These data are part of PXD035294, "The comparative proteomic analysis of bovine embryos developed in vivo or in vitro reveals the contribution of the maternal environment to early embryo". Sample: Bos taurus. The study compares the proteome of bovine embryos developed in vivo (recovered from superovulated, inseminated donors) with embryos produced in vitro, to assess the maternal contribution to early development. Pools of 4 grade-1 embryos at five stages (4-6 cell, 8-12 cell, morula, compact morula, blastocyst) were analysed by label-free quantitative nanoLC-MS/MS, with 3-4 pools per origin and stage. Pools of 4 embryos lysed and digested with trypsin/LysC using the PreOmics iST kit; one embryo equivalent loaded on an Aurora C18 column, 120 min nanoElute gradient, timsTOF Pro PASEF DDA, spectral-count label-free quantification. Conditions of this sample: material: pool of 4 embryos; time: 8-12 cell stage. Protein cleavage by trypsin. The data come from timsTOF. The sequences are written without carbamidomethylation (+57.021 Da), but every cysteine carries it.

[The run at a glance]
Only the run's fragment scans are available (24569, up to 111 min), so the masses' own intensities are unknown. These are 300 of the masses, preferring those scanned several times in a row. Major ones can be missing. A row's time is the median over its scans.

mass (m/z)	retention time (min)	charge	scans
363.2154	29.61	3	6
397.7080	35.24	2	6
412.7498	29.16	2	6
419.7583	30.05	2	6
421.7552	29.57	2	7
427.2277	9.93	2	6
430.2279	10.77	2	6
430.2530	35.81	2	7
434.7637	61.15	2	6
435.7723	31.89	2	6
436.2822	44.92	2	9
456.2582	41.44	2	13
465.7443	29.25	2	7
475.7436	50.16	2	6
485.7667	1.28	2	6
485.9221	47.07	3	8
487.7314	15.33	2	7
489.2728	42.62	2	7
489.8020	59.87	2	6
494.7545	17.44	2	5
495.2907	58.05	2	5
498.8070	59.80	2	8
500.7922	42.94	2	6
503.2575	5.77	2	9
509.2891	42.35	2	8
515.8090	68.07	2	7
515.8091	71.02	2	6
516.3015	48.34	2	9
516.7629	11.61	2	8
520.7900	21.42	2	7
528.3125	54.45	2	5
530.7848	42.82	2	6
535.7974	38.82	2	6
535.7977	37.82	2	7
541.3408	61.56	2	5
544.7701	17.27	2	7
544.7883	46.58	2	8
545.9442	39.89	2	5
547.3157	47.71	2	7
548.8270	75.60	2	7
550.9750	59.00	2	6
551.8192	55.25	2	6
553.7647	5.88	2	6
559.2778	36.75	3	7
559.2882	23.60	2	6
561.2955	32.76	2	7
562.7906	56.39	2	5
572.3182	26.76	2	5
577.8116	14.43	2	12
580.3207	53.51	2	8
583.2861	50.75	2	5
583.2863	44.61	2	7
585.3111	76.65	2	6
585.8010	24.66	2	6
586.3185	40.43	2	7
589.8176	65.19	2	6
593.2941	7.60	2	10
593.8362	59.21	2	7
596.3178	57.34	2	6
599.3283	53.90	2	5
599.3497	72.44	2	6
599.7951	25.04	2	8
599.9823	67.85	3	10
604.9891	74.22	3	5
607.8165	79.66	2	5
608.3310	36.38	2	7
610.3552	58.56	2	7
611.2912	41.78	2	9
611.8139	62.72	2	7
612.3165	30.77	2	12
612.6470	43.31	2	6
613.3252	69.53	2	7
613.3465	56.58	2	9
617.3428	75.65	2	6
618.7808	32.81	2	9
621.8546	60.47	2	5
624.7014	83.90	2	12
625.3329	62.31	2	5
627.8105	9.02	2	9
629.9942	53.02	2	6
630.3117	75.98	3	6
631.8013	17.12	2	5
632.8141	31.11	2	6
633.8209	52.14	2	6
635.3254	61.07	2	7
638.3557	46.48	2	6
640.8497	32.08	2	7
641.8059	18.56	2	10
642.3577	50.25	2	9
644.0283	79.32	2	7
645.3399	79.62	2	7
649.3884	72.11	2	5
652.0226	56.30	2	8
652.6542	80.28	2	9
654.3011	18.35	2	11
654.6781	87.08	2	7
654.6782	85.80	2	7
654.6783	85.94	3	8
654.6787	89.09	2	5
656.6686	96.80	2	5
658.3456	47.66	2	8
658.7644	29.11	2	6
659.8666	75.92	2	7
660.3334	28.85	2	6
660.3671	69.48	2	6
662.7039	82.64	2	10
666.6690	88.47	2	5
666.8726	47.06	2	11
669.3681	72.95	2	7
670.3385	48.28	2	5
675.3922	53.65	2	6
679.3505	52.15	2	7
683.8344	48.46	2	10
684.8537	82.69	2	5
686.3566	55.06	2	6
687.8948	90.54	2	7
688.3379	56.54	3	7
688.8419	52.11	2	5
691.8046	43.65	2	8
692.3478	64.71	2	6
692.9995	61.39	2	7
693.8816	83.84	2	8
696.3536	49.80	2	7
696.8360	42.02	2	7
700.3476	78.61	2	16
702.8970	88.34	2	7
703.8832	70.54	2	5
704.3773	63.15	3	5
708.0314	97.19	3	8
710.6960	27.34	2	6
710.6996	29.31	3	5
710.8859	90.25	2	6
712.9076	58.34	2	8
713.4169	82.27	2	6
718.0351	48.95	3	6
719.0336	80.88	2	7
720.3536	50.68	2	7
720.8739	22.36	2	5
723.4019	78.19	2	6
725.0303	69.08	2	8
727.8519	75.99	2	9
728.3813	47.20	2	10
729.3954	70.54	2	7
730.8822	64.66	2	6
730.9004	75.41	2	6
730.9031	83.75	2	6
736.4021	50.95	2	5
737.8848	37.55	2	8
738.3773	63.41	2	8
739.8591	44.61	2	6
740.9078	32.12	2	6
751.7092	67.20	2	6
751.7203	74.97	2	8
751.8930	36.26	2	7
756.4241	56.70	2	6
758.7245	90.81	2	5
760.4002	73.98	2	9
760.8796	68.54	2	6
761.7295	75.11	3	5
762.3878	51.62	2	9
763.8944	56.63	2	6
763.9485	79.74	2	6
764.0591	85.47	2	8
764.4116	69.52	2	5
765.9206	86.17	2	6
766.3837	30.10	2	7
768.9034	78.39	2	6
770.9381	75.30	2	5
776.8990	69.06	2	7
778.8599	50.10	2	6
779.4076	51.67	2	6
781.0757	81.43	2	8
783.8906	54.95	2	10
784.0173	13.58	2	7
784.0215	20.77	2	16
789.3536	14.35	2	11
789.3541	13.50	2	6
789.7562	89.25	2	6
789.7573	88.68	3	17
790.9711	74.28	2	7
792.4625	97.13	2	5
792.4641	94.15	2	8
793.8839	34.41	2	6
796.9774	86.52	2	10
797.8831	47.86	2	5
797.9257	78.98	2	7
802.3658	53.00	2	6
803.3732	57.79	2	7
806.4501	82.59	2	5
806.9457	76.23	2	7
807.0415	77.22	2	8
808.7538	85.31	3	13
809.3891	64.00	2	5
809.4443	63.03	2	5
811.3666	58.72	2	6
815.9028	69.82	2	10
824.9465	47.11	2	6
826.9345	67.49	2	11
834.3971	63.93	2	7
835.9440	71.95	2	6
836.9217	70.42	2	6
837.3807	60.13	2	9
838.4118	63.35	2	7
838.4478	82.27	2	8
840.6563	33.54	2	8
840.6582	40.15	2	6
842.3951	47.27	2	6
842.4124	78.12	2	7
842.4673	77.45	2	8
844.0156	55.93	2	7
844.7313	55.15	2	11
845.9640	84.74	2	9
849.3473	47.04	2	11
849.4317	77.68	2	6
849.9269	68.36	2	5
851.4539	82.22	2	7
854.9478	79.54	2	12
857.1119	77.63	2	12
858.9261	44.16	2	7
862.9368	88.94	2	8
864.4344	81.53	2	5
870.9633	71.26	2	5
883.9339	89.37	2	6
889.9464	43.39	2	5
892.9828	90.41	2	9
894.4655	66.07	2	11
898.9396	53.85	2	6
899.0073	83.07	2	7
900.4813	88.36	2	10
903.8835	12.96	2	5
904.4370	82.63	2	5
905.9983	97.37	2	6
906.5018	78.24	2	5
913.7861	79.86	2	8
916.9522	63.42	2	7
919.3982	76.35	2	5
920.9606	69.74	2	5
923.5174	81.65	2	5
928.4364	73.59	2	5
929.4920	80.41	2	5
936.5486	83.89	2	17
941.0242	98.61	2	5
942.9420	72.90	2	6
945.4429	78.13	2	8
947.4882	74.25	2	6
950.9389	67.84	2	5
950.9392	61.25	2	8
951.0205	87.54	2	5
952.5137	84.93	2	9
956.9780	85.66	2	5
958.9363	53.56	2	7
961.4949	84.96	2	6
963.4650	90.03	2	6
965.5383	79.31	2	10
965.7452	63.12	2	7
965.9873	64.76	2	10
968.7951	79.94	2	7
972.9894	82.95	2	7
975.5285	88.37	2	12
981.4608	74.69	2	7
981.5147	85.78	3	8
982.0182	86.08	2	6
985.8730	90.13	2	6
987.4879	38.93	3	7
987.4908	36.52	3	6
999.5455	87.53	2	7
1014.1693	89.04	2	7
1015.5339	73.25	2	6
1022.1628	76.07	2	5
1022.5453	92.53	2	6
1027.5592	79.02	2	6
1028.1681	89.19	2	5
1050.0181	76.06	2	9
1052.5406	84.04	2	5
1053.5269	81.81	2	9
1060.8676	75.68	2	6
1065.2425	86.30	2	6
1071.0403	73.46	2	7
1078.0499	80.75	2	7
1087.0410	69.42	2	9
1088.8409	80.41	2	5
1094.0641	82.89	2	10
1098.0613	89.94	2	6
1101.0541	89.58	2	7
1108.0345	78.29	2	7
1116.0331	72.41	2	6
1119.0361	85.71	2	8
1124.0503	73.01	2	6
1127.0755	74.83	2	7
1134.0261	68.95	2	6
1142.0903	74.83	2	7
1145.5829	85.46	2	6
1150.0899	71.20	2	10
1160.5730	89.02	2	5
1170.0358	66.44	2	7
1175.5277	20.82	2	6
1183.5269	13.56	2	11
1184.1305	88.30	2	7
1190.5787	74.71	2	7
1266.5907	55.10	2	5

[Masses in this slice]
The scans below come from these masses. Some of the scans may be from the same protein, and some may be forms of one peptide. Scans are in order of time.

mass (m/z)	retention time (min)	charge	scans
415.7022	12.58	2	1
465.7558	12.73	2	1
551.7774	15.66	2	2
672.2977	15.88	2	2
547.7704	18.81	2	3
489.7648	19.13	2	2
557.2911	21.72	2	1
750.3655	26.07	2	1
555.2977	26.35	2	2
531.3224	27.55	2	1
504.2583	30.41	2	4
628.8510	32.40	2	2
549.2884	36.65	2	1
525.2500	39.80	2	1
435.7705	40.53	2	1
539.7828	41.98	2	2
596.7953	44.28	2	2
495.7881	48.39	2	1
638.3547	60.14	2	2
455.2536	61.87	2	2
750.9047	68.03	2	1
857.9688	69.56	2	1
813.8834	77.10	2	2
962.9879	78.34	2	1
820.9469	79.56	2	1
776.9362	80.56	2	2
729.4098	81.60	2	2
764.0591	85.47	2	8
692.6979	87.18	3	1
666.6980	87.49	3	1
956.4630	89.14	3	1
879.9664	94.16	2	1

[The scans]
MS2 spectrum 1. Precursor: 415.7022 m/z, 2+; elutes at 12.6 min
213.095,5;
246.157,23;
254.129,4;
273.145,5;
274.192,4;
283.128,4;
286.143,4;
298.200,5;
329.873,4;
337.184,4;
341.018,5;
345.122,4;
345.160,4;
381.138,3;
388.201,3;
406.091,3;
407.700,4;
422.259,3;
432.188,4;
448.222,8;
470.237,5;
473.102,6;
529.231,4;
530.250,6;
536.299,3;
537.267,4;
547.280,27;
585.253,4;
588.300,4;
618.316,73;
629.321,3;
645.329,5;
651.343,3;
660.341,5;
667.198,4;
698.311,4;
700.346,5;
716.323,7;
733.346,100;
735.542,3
Matched peaks:
246.16	y_2
448.22	y_4
547.28	y_5
618.32	y_6
733.35	y_7
585.25	b_6
530.25	y_5-NH3
716.32	y_7-NH3
Top candidate: PDAVSDAR
Estimated confidence: near certain, 99%
Protein: Adrenodoxin, mitochondrial (FDX1, P00257)

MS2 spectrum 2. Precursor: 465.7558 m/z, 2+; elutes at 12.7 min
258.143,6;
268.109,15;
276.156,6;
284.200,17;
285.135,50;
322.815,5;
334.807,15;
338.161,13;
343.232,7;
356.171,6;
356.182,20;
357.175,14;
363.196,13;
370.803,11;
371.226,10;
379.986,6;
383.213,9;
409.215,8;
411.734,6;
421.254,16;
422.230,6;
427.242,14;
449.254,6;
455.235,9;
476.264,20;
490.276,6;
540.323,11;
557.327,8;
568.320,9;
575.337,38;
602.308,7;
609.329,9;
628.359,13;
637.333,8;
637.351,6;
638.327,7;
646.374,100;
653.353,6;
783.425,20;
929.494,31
Matched peaks:
276.16	y_2
476.26	y_4
575.34	y_5
646.37	y_6
783.43	y_7
285.14	b_2
356.17	b_3
455.24	b_4
568.32	b_5
258.14	y_2-H2O
557.33	y_5-H2O
628.36	y_6-H2O
383.21	y_7-H2O^2+
338.16	b_3-H2O
637.35	b_6-H2O
427.24	a_4
540.32	a_5
371.23	AVLS internal
421.25	HAVL internal
Top candidate: FHAVLSEK
Estimated confidence: near certain, 99%
Protein: UDP-glucose ceramide glucosyltransferase-like 1 (UGGT2, A0AAA9RVW3)

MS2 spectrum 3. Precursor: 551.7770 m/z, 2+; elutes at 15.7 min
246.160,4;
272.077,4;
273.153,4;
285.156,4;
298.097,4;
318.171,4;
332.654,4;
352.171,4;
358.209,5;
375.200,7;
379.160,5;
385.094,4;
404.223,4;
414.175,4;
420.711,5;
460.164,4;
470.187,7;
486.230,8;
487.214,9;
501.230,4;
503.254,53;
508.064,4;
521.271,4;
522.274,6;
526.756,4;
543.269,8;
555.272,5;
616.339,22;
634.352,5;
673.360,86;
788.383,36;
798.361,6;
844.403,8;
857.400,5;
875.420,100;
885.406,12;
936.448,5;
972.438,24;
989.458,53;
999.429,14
Matched peaks:
246.16	y_2
375.20	y_3
503.25	y_4
616.34	y_5
673.36	y_6
788.38	y_7
875.42	y_8
989.46	y_9
487.21	b_5
857.40	b_8
486.23	y_4-NH3
972.44	y_9-NH3
470.19	b_5-NH3
543.27	p-NH3^2+
Top candidate: LNSDGLQEAR
Estimated confidence: near certain, 99%
Protein: Bisphosphoglycerate mutase (BPGM, Q3T014)

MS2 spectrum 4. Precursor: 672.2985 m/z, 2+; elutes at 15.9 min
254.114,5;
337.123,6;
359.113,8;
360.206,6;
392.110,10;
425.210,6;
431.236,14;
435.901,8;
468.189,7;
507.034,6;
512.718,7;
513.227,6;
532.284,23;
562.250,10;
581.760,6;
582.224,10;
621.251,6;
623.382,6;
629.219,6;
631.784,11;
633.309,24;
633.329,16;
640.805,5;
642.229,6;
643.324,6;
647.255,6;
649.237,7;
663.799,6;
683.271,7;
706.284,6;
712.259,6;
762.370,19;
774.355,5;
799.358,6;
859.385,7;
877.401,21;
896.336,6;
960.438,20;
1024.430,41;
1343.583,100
Matched peaks:
360.21	y_3
431.24	y_4
532.28	y_5
633.33	y_6
762.37	y_7
877.40	y_8
1024.43	y_9
512.72	y_9^2+
562.25	y_10^2+
582.22	b_5
859.39	y_8-H2O
960.44	y_9-CH4SO
581.76	y_11-H2O^2+
1343.58	p
392.11	M[+15.9949]DE internal
Top candidate: YGVM[+15.9949]DETTAQGR
Estimated confidence: near certain, 99%
Protein: Dehydrogenase/reductase SDR family member 7B (DHRS7B, Q3T0R4)

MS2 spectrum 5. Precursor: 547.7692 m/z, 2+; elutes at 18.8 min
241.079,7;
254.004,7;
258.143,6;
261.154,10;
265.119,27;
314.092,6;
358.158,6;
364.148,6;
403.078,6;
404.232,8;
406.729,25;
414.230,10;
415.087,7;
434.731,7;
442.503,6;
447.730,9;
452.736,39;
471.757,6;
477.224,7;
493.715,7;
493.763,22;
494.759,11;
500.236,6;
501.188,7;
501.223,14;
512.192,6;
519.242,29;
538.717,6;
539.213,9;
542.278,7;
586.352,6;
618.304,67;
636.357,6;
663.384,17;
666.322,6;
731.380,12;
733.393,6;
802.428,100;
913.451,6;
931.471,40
Matched peaks:
261.15	y_2
519.24	y_4
618.30	y_5
731.38	y_6
802.43	y_7
931.47	y_8
364.15	b_3
477.22	b_4
501.22	y_4-H2O
913.45	y_8-H2O
265.12	a_2
358.16	VEE internal
Top candidate: YEAIVEENK
Estimated confidence: near certain, 99%
Protein: c-Myc-binding protein (MYCBP, Q2TBP7)

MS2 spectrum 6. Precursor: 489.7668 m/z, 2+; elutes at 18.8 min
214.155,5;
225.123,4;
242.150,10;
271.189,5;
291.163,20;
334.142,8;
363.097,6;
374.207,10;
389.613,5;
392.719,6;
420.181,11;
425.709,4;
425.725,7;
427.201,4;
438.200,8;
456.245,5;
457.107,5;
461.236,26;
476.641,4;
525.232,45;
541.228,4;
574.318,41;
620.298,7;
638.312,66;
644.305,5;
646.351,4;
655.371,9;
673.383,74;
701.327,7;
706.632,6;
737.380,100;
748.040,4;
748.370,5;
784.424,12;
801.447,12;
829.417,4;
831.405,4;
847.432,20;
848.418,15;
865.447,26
Matched peaks:
291.16	y_3
438.20	y_4
525.23	y_5
638.31	y_6
737.38	y_7
865.45	y_8
242.15	b_2
461.24	y_5-CH4SO
574.32	y_6-CH4SO
620.30	y_6-H2O
673.38	y_7-CH4SO
801.45	y_8-CH4SO
847.43	y_8-H2O
848.42	y_8-NH3
225.12	b_2-NH3
214.16	a_2
Top candidate: IQVLSM[+15.9949]SGK
Estimated confidence: near certain, 99%
Protein: Mitochondrial ornithine transporter 1 (SLC25A15, Q2KHW4)

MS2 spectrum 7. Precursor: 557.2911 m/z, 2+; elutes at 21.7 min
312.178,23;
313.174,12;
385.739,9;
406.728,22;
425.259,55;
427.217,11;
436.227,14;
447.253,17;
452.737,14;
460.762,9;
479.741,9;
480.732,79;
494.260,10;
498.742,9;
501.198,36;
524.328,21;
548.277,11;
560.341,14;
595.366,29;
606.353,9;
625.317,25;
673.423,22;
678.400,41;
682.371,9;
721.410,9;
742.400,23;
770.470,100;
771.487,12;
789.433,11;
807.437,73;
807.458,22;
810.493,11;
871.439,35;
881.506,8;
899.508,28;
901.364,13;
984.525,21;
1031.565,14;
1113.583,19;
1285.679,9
Matched peaks:
312.18	y_2
425.26	y_3
524.33	y_4
595.37	y_5
742.40	y_6
871.44	y_7
436.23	y_7^2+
984.53	y_8
678.40	y_6-CH4SO
427.22	y_7-H2O^2+
501.20	b_4-H2O
625.32	b_6-CH4SO
548.28	p-H2O^2+
Top candidate: ELEM[+15.9949]AVLHR
Estimated confidence: near certain, 99%
Protein: UDP-glucose ceramide glucosyltransferase-like 1 (UGGT2, A0AAA9RVW3)
Likely co-fragmented peptide: NTEPLIQTAK [z=2] - y_4 447.25, y_5 560.34, y_6 673.42, y_7 770.47

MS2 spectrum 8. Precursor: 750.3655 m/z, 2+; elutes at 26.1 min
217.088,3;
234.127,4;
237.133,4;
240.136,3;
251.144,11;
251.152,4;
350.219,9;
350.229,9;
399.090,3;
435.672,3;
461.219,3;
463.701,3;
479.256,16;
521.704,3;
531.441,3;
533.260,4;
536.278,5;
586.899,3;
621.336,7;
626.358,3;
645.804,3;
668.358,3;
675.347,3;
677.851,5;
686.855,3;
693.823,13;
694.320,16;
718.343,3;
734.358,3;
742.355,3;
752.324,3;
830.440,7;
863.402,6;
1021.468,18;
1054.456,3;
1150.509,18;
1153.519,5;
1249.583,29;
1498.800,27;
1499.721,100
Matched peaks:
734.36	y_6
863.40	y_7
1021.47	y_9
1150.51	y_10
1249.58	y_11
693.82	y_12^2+
251.15	b_2
350.22	b_3
479.26	b_4
536.28	b_5
463.70	b_8^2+
1499.72	p
694.32	y_12^2+ isotope
Top candidate: LHVEGTECLQASR
Estimated confidence: near certain, 98%
Protein: Acylglycerol kinase, mitochondrial (AGK, A6QR07)

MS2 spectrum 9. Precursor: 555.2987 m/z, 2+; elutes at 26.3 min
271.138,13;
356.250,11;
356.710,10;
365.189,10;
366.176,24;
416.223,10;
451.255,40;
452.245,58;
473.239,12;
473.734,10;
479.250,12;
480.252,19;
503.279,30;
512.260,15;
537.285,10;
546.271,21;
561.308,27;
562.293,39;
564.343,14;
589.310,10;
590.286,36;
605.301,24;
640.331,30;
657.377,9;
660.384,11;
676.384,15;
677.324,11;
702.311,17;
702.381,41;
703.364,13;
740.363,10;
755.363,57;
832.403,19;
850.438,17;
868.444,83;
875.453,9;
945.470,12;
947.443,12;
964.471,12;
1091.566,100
Matched peaks:
503.28	y_4
640.33	y_5
755.36	y_6
868.44	y_7
850.44	y_7-H2O
452.25	b_4-H2O
589.31	b_5-H2O
590.29	b_5-NH3
702.38	b_6-H2O
703.36	b_6-NH3
416.22	b_7-H2O^2+
945.47	b_8-H2O
473.24	b_8-H2O^2+
473.73	b_8-NH3^2+
366.18	LDH internal
Top candidate: QLLDHLENK
Estimated confidence: near certain, 99%
Protein: UDP-glucose ceramide glucosyltransferase-like 1 (UGGT2, A0AAA9RVW3)

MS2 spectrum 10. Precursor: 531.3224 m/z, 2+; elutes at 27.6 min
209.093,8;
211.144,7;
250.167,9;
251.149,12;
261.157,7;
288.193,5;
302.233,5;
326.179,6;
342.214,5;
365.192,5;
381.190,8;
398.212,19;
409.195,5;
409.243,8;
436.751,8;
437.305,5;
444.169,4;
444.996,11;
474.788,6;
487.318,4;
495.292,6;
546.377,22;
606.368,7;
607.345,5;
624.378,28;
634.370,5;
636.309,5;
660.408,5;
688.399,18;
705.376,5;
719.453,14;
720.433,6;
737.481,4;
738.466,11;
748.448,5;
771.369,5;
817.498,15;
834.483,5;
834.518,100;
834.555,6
Matched peaks:
261.16	y_2
398.21	y_3
624.38	y_5
737.48	y_6
834.52	y_7
474.79	y_8^2+
381.19	y_3-NH3
607.35	y_5-NH3
720.43	y_6-NH3
817.50	y_7-NH3
409.24	y_7-NH3^2+
211.14	PL internal
251.15	LH internal
365.19	LHN internal
Top candidate: INPLILHNK
Estimated confidence: near certain, 99%
Protein: UDP-glucose ceramide glucosyltransferase-like 1 (UGGT2, A0AAA9RVW3)

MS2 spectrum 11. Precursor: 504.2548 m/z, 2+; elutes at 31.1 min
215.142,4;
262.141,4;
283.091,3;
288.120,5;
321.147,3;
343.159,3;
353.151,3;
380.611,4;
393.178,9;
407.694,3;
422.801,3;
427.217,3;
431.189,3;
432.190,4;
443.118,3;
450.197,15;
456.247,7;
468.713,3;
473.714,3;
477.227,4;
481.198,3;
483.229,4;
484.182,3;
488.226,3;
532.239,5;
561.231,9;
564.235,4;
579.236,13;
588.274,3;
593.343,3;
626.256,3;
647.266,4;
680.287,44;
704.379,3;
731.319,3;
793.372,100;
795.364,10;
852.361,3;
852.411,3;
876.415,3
Matched peaks:
262.14	y_2
393.18	y_3
450.20	y_4
579.24	y_5
680.29	y_6
793.37	y_7
215.14	b_2
432.19	y_4-H2O
561.23	y_5-H2O
288.12	TEG internal
Top candidate: TLLTEGMDK
Estimated confidence: near certain, 99%
Protein: UDP-glucose ceramide glucosyltransferase-like 1 (UGGT2, A0AAA9RVW3)

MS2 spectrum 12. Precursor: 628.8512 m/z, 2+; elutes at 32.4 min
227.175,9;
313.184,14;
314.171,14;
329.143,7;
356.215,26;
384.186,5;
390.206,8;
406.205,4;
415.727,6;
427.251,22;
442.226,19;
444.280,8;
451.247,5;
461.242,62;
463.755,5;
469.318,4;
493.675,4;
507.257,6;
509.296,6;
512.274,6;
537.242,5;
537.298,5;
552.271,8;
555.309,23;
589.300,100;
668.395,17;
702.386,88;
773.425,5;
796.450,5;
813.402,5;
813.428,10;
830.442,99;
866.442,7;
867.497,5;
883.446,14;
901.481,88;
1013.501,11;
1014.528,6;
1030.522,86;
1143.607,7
Matched peaks:
390.21	y_3
461.24	y_4
589.30	y_5
702.39	y_6
830.44	y_7
415.73	y_7^2+
901.48	y_8
451.25	y_8^2+
1030.52	y_9
1143.61	y_10
227.18	b_2
356.22	b_3
427.25	b_4
555.31	b_5
668.40	b_6
796.45	b_7
867.50	b_8
813.43	y_7-NH3
1013.50	y_9-NH3
507.26	y_9-NH3^2+
537.30	b_5-H2O
313.18	AQL internal
314.17	LEA internal
329.14	EAQ internal
442.23	LEAQ internal
Top candidate: LLEAQLQAQSR
Estimated confidence: near certain, 99%
Protein: Unconventional myosin-Vb (MYO5B, A0A3Q1MKF2)

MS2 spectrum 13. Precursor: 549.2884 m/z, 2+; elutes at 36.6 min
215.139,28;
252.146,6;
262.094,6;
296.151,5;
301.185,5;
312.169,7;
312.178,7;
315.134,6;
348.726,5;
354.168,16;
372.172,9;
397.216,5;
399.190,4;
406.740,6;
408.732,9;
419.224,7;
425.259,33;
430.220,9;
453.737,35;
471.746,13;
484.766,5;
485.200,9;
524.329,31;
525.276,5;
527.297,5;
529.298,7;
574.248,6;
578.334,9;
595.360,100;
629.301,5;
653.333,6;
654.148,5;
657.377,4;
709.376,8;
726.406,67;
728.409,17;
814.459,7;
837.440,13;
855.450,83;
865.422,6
Relative to scan 7, the neutral mass is about 16.01 Da lighter. Recurring here: scan 7's y_2, y_3, y_4 and y_5. Moved by the same mass: scan 7's y_6 to 726.41, y_7 to 855.45.
Matched peaks:
312.18	y_2
425.26	y_3
524.33	y_4
595.36	y_5
726.41	y_6
855.45	y_7
484.77	y_8^2+
372.17	b_3
574.25	b_5
578.33	y_5-NH3
709.38	y_6-NH3
837.44	y_7-H2O
419.22	y_7-H2O^2+
354.17	b_3-H2O
485.20	b_4-H2O
215.14	a_2
Top candidate: ELEMAVLHR
Estimated confidence: near certain, 99%
Protein: UDP-glucose ceramide glucosyltransferase-like 1 (UGGT2, A0AAA9RVW3)

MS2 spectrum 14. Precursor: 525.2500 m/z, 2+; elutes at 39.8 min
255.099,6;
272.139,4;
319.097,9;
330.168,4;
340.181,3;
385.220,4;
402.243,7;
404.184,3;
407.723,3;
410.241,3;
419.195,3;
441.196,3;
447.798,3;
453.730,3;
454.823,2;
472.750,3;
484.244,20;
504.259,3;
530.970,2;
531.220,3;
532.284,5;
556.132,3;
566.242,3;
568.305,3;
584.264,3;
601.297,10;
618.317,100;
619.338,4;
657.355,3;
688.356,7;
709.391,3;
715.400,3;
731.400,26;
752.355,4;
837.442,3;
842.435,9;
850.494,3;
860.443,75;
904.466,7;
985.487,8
Matched peaks:
618.32	y_6
731.40	y_7
860.44	y_8
319.10	b_2
601.30	y_6-NH3
842.44	y_8-H2O
255.10	b_2-CH4SO
404.18	a_3
330.17	ELS internal
Top candidate: [+42.0106]-M[+15.9949]ELSAVGER
Estimated confidence: very likely, 90%
Protein: Chromobox 6 (CBX6, A0A3Q1MVW9)

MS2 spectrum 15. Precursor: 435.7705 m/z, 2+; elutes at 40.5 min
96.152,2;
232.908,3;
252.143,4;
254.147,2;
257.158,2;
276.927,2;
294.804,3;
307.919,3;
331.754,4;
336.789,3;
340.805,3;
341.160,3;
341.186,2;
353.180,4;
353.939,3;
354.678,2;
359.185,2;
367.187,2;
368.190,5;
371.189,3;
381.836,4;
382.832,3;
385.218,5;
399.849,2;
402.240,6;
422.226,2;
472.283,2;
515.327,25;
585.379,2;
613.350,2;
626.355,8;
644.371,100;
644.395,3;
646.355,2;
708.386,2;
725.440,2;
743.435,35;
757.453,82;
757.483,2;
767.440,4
Matched peaks:
402.24	y_3
515.33	y_4
644.37	y_5
757.45	y_6
257.16	y_2-NH3
385.22	y_3-NH3
626.36	y_5-H2O
353.18	EIQ-H2O internal
371.19	EIQ internal
Top candidate: ILEIQVR
Estimated confidence: near certain, 98%
Protein: UDP-glucose ceramide glucosyltransferase-like 1 (UGGT2, A0AAA9RVW3)

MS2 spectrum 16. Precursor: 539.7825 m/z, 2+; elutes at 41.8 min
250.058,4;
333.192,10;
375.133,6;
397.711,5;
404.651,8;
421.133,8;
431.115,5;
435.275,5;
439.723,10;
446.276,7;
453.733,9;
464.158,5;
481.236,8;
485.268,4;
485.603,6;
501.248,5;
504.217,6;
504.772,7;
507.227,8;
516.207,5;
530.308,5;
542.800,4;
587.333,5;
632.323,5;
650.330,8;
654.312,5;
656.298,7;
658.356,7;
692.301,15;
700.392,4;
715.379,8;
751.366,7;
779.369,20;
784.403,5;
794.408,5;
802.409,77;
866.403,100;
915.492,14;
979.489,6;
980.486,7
Matched peaks:
333.19	y_2
446.28	y_3
650.33	y_5
779.37	y_6
866.40	y_7
979.49	y_8
715.38	y_6-CH4SO
802.41	y_7-CH4SO
915.49	y_8-CH4SO
481.24	y_8-H2O^2+
980.49	y_8 isotope
Top candidate: VISEGM[+15.9949]LWK
Estimated confidence: near certain, 99%
Protein: F-box and WD repeat domain containing 11 (FBXW11, A0ABI0P3D5)

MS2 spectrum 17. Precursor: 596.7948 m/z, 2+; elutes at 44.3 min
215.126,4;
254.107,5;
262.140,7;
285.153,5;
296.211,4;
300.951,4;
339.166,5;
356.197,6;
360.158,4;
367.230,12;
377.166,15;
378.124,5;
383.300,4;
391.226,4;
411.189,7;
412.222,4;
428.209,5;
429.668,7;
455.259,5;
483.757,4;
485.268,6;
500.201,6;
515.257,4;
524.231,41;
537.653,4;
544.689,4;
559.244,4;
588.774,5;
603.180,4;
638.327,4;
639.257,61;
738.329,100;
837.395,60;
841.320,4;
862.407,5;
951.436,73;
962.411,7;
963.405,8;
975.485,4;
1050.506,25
Matched peaks:
262.14	y_2
377.17	y_3
524.23	y_4
639.26	y_5
738.33	y_6
837.40	y_7
951.44	y_8
1050.51	y_9
356.20	b_4
455.26	b_5
339.17	b_4-NH3
285.15	AVN internal
428.21	NVVD internal
Top candidate: AAVNVVDFDDK
Estimated confidence: near certain, 99%
Protein: F-box and WD repeat domain containing 11 (FBXW11, A0ABI0P3D5)

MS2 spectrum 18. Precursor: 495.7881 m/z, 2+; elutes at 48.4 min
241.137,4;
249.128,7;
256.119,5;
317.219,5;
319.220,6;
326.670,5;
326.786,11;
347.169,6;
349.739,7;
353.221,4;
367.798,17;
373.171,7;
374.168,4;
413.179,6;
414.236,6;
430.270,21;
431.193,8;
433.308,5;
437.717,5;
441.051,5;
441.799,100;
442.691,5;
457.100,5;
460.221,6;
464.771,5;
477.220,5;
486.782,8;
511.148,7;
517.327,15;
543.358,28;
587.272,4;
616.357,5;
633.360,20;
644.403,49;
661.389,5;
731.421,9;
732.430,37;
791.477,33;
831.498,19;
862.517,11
Matched peaks:
430.27	y_4
543.36	y_5
644.40	y_6
791.48	y_7
862.52	y_8
347.17	b_3
431.19	b_4-NH3
486.78	p-H2O^2+
Top candidate: QAFTLVGVR
Estimated confidence: near certain, 99%
Protein: Unconventional myosin-Vb (MYO5B, A0A3Q1MKF2)

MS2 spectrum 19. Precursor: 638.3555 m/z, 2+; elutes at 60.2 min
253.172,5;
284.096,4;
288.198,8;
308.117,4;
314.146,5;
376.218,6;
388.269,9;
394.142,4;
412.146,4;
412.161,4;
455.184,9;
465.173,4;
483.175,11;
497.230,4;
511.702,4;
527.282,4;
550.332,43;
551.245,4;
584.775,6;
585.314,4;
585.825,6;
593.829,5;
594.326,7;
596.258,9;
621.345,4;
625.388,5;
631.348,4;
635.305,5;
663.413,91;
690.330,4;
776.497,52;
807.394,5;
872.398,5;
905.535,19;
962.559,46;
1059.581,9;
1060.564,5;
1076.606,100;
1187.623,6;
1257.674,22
Matched peaks:
288.20	y_2
550.33	y_4
663.41	y_5
776.50	y_6
905.54	y_7
962.56	y_8
1076.61	y_9
314.15	b_3
1059.58	y_9-NH3
1187.62	y_10-NH3
593.83	y_10-H2O^2+
594.33	y_10-NH3^2+
483.18	b_5-NH3
596.26	b_6-NH3
872.40	b_8-NH3
376.22	LYV internal
Top candidate: AQNGEILYVLR
Estimated confidence: near certain, 99%
Protein: UDP-glucose ceramide glucosyltransferase-like 1 (UGGT2, A0AAA9RVW3)

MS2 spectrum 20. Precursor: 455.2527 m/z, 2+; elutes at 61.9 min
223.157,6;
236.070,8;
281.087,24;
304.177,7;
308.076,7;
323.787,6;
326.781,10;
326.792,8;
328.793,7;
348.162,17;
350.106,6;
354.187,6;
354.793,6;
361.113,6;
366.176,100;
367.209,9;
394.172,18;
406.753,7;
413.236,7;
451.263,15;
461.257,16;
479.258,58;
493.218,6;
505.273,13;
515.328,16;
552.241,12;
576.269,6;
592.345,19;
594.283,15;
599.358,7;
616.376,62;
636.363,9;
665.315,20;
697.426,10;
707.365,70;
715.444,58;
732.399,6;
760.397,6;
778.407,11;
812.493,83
Matched peaks:
366.18	b_3
479.26	b_4
592.35	b_5
707.37	b_6
354.19	b_6^2+
778.41	b_7
413.24	y_4-H2O
348.16	b_3-H2O
760.40	b_7-H2O
451.26	a_4
Top candidate: IDHILDAL
Estimated confidence: near certain, 98%
Protein: Dolichyl-diphosphooligosaccharide--protein glycosyltransferase subunit 1 (RPN1, A0AAA9TFB6)

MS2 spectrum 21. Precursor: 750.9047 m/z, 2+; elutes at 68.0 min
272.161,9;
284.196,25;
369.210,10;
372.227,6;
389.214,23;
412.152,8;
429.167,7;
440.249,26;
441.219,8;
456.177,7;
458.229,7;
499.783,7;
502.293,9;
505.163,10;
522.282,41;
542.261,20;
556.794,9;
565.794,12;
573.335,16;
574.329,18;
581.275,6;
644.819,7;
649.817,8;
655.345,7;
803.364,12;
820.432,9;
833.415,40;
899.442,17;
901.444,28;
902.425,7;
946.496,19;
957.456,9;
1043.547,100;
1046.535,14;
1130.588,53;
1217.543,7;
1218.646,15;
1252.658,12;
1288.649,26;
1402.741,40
Matched peaks:
389.21	y_4
502.29	y_5
573.34	y_6
833.42	y_8
946.50	y_9
1043.55	y_10
522.28	y_10^2+
1130.59	y_11
565.79	y_11^2+
1288.65	y_13
284.20	b_3
556.79	y_11-H2O^2+
440.25	b_5-H2O
272.16	LAS internal
542.26	PIMEA internal
655.35	PIMEAI internal
Top candidate: VLASSPIMEAIGNAK
Estimated confidence: near certain, 99%
Protein: Unconventional myosin-Vb (MYO5B, A0A3Q1MKF2)

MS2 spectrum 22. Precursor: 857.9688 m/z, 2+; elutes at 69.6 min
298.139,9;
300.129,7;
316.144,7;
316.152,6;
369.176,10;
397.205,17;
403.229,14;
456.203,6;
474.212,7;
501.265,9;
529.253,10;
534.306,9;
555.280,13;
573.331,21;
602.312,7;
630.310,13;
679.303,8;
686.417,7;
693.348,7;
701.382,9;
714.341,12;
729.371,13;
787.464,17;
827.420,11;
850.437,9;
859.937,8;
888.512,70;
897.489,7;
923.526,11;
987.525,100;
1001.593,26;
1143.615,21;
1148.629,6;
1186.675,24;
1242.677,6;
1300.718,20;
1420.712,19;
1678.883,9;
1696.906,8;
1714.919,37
Matched peaks:
403.23	y_3
573.33	y_5
686.42	y_6
787.46	y_7
888.51	y_8
1001.59	y_9
1186.68	y_11
1300.72	y_12
316.15	b_3
529.25	b_5
714.34	b_7
827.42	b_8
298.14	b_3-H2O
397.21	b_4-H2O
501.27	a_5
1714.92	p
300.13	NGQ internal
Top candidate: IDSVNGQITTIAVLDR
Estimated confidence: near certain, 99%
Protein: Cadherin-2 (CDH2, P19534)

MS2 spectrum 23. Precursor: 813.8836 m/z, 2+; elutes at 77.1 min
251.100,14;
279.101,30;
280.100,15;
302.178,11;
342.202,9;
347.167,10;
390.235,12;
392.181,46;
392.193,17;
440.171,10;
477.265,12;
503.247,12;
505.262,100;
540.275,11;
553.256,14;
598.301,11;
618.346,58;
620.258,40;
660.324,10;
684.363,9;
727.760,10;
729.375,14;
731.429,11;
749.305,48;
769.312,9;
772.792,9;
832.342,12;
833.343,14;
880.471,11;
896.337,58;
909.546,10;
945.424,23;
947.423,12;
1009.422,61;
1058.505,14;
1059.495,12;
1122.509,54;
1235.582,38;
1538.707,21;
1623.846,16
Matched peaks:
347.17	y_3
620.26	y_6
749.31	y_7
896.34	y_8
1009.42	y_9
1122.51	y_10
1235.58	y_11
279.10	b_2
392.18	b_3
505.26	b_4
618.35	b_5
731.43	b_6
832.34	y_8-CH4SO
945.42	y_9-CH4SO
1058.51	y_10-CH4SO
251.10	a_2
477.27	a_4
390.24	YLL internal
Top candidate: DYLLLLM[+15.9949]EGTDDGR
Estimated confidence: near certain, 99%
Protein: Adipocyte plasma membrane-associated protein (APMAP, Q3T0E5)

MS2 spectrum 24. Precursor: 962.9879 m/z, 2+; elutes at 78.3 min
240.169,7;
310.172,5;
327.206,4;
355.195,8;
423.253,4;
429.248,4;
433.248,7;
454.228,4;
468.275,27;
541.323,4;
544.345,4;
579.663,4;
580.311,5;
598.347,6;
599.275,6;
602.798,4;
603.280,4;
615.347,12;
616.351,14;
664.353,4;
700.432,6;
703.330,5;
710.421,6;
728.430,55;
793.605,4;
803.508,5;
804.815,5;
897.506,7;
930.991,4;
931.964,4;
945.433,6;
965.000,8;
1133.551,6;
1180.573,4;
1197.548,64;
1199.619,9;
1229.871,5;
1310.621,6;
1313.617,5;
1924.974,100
Matched peaks:
1197.55	y_11
599.28	y_11^2+
1310.62	y_12
355.20	b_4
468.28	b_5
615.35	b_6
728.43	b_7
703.33	y_7-CH4SO
1133.55	y_11-CH4SO
710.42	b_7-H2O
700.43	a_7
930.99	p-CH4SO^2+
1924.97	p
Top candidate: SPGIIFIPGYISNM[+15.9949]NGTK
Estimated confidence: toss-up, 60%
Protein: Palmitoyl-protein thioesterase ABHD10, mitochondrial (ABHD10, Q5E9H9), if the peptide is right

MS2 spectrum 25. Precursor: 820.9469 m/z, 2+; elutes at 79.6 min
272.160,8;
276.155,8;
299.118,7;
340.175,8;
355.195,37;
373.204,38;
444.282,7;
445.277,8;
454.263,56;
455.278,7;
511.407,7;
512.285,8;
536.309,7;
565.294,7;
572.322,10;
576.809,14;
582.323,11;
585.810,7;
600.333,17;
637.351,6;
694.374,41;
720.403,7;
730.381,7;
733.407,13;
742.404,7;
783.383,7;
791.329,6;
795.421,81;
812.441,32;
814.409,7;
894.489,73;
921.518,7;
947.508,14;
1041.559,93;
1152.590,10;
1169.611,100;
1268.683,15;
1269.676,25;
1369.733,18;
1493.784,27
Matched peaks:
276.16	y_2
536.31	y_4
637.35	y_5
694.37	y_6
795.42	y_7
894.49	y_8
1041.56	y_9
1169.61	y_10
1268.68	y_11
1369.73	y_12
272.16	b_3
373.20	b_4
600.33	b_6
947.51	b_9
512.29	y_9-H2O^2+
1152.59	y_10-NH3
733.41	y_13-NH3^2+
355.20	b_4-H2O
454.26	b_5-H2O
582.32	b_6-H2O
730.38	b_7-NH3
812.44	p-NH3^2+
Top candidate: SALTVQFVTGTFIEK
Estimated confidence: near certain, 99%
Protein: Ras-related protein Rap-2c (RAP2C, Q08DI5)

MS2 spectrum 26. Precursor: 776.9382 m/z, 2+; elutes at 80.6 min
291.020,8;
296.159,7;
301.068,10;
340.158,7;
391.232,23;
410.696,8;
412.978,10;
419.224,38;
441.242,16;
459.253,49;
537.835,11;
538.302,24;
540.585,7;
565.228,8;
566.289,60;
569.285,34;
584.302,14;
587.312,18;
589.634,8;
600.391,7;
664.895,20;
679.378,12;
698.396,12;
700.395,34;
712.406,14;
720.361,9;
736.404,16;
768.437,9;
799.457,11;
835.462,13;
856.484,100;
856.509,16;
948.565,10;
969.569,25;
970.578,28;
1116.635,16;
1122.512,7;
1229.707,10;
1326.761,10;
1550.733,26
Matched peaks:
459.25	y_4
587.31	y_5
700.40	y_6
799.46	y_7
856.48	y_8
969.57	y_9
1116.64	y_10
1229.71	y_11
1326.76	y_12
712.41	y_13^2+
584.30	b_5
441.24	y_4-H2O
391.23	y_7-H2O^2+
419.22	b_4-H2O
566.29	b_5-H2O
679.38	b_6-H2O
736.40	b_7-H2O
835.46	b_8-H2O
948.57	b_9-H2O
296.16	a_3
768.44	p-NH3^2+
340.16	QPN internal
970.58	y_9 isotope
Top candidate: EPPLFLGVLQPNTK
Estimated confidence: near certain, 99%
Protein: Adipocyte plasma membrane-associated protein (APMAP, Q3T0E5)

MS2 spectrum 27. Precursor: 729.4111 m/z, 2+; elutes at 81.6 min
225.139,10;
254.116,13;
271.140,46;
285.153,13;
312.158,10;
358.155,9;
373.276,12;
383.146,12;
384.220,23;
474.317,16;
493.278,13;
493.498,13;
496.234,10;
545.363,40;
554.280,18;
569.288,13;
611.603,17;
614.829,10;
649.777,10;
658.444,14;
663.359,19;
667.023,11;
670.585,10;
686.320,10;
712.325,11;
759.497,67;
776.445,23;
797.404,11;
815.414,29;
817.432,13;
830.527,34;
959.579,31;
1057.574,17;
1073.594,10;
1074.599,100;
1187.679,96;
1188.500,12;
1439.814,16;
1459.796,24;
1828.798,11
Matched peaks:
373.28	y_3
474.32	y_4
545.36	y_5
658.44	y_6
759.50	y_7
830.53	y_8
959.58	y_9
1074.60	y_10
1187.68	y_11
271.14	b_3
384.22	b_4
1057.57	y_10-NH3
254.12	b_3-NH3
358.16	LDE internal
Top candidate: NGVLDEATIATILK
Estimated confidence: near certain, 99%
Protein: Serine/threonine-protein kinase OSR1 (OXSR1, F1MYV9)

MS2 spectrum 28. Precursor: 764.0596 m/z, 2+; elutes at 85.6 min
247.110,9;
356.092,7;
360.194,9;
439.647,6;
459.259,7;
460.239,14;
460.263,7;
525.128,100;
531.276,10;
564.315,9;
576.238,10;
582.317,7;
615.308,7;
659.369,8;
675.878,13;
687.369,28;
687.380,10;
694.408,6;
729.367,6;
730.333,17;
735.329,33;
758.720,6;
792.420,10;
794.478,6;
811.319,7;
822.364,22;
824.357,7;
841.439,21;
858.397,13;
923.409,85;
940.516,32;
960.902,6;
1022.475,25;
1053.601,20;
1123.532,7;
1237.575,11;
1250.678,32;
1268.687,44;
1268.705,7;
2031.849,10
Matched peaks: -
Top candidate: unassigned

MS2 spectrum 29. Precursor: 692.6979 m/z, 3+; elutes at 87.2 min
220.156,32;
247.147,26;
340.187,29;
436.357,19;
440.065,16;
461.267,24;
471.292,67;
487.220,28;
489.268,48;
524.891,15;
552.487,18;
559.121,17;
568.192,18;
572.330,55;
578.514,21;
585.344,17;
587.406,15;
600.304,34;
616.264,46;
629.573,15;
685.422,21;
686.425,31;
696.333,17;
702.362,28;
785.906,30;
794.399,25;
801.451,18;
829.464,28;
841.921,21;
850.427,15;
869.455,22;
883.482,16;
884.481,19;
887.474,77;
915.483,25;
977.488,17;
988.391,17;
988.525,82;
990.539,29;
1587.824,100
Matched peaks:
471.29	y_5
572.33	y_6
685.42	y_7
887.47	y_9
988.53	y_10
1587.82	y_15
915.48	y_17^2+
247.15	b_2
489.27	b_4
785.91	y_15-NH3^2+
850.43	y_16-NH3^2+
883.48	y_17-CH4SO^2+
340.19	LEP internal
487.22	PELM[+15.9949] internal
600.30	PELM[+15.9949]L internal
Top candidate: FVLEPELM[+15.9949]LTSDITGPVAK
Estimated confidence: very likely, 90%
Protein: UDP-glucose ceramide glucosyltransferase-like 1 (UGGT2, A0AAA9RVW3)

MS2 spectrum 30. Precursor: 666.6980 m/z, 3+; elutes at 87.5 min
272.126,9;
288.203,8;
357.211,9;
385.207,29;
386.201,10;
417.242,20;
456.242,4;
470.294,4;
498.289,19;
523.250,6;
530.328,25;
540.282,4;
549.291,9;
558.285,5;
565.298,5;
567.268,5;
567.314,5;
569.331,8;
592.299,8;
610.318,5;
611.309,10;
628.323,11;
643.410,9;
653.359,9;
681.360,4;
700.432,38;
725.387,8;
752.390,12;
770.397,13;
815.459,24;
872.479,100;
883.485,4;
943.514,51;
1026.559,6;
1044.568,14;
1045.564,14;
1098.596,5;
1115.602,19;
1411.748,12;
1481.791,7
Matched peaks:
288.20	y_2
417.24	y_3
530.33	y_4
643.41	y_5
700.43	y_6
815.46	y_7
872.48	y_8
943.51	y_9
1044.57	y_10
1115.60	y_11
272.13	b_3
385.21	b_4
498.29	b_5
569.33	b_6
770.40	b_8
883.49	b_9
1026.56	y_10-H2O
549.29	y_11-H2O^2+
1411.75	y_14-H2O
752.39	b_8-H2O
357.21	a_4
470.29	a_5
386.20	IANS internal
1045.56	y_10 isotope
Top candidate: AAELIANSLATAGDGLIELR
Estimated confidence: near certain, 99%
Protein: Prohibitin 1 (PHB1, Q3T165)

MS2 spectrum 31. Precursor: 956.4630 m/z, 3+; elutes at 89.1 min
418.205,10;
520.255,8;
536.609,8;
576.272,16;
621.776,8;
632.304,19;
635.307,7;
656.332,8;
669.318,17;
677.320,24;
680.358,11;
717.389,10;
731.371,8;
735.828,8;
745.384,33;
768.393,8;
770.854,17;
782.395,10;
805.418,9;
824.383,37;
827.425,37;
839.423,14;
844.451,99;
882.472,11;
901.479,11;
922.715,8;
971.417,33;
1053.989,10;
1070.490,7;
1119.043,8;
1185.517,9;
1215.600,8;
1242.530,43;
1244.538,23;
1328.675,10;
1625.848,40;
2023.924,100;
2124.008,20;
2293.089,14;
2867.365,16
Matched peaks:
418.21	y_4
576.27	y_6
677.32	y_7
824.38	y_8
971.42	y_9
1070.49	y_10
1185.52	y_11
1242.53	y_12
621.78	y_12^2+
770.85	y_15^2+
2023.92	y_20
632.30	b_5
745.38	b_6
844.45	b_7
901.48	b_8
1625.85	b_15
669.32	y_13-H2O^2+
827.43	b_7-NH3
717.39	a_6
2867.37	p
Top candidate: LFENQLVGPESIANIGDVM[+15.9949]FTGTADGR
Estimated confidence: near certain, 99%
Protein: Adipocyte plasma membrane-associated protein (APMAP, Q3T0E5)

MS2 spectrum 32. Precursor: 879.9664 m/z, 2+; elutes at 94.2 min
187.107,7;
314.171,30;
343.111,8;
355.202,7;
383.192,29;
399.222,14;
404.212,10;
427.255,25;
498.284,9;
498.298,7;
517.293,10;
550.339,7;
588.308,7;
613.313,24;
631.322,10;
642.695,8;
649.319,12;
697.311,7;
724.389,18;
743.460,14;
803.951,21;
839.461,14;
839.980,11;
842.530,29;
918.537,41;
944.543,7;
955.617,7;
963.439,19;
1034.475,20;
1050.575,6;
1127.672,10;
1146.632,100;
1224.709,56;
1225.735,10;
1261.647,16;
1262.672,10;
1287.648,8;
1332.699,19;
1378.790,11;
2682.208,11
Matched peaks:
550.34	y_4
918.54	y_8
1146.63	y_10
1261.65	y_11
631.32	y_11^2+
1332.70	y_12
314.17	b_3
427.26	b_4
498.30	b_5
613.31	b_6
187.11	a_2
399.22	VLAD internal
Top candidate: DVVLADPMPSLAVYLR
Estimated confidence: very likely, 90%
Protein: Dehydrogenase/reductase SDR family member 7B (DHRS7B, Q3T0R4)

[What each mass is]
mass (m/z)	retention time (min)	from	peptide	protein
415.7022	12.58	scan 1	PDAVSDAR	FDX1
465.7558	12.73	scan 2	FHAVLSEK	UGGT2
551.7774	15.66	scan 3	LNSDGLQEAR	BPGM
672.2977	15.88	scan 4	YGVM[+15.9949]DETTAQGR	DHRS7B
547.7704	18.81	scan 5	YEAIVEENK	MYCBP
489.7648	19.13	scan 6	IQVLSM[+15.9949]SGK	SLC25A15
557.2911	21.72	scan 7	ELEM[+15.9949]AVLHR	UGGT2
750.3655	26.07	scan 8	LHVEGTECLQASR	AGK
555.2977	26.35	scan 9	QLLDHLENK	UGGT2
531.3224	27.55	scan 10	INPLILHNK	UGGT2
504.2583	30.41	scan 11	TLLTEGMDK	UGGT2
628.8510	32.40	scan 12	LLEAQLQAQSR	MYO5B
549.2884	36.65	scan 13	ELEMAVLHR	UGGT2
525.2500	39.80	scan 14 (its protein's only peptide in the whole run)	[+42.0106]-M[+15.9949]ELSAVGER	CBX6 (rests on one peptide)
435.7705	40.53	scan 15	ILEIQVR	UGGT2
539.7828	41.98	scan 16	VISEGM[+15.9949]LWK	FBXW11
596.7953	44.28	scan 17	AAVNVVDFDDK	FBXW11
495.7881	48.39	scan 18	QAFTLVGVR	MYO5B
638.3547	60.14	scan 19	AQNGEILYVLR	UGGT2
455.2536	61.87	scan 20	IDHILDAL	RPN1
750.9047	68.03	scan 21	VLASSPIMEAIGNAK	MYO5B
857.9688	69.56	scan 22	IDSVNGQITTIAVLDR	CDH2
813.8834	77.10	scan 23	DYLLLLM[+15.9949]EGTDDGR	APMAP
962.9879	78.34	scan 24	SPGIIFIPGYISNM[+15.9949]NGTK (uncertain)	ABHD10, if the peptide is right
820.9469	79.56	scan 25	SALTVQFVTGTFIEK	RAP2C
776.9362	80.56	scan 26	EPPLFLGVLQPNTK	APMAP
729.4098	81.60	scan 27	NGVLDEATIATILK	OXSR1
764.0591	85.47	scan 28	unlabelled	-
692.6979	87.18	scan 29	FVLEPELM[+15.9949]LTSDITGPVAK	UGGT2
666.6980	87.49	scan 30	AAELIANSLATAGDGLIELR	PHB1
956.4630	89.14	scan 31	LFENQLVGPESIANIGDVM[+15.9949]FTGTADGR	APMAP
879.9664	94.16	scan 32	DVVLADPMPSLAVYLR	DHRS7B

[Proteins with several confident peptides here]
- Scans 2, 7, 9, 10, 11, 13, 15, 19 and 29: 8 peptides of UDP-glucose ceramide glucosyltransferase-like 1 (UGGT2, A0AAA9RVW3). These scans cover residues 196-214, 634-642, 679-687, 827-835, 1014-1032, 1176-1182 and 1498-1506 of its 1517 residues.
- Scans 4 and 32: 2 peptides of Dehydrogenase/reductase SDR family member 7B (DHRS7B, Q3T0R4). These scans cover residues 256-267 and 286-301 of its 325 residues.
- Scans 12, 18 and 21: 3 peptides of Unconventional myosin-Vb (MYO5B, A0A3Q1MKF2). These scans cover residues 196-210, 310-318 and 1340-1350 of its 1846 residues.
- Scans 16 and 17: 2 peptides of F-box and WD repeat domain containing 11 (FBXW11, A0ABI0P3D5). These scans cover residues 178-186 and 385-395 of its 563 residues.
- Scans 23, 26 and 31: 3 peptides of Adipocyte plasma membrane-associated protein (APMAP, Q3T0E5). These scans cover residues 73-86, 93-119 and 224-237 of its 412 residues.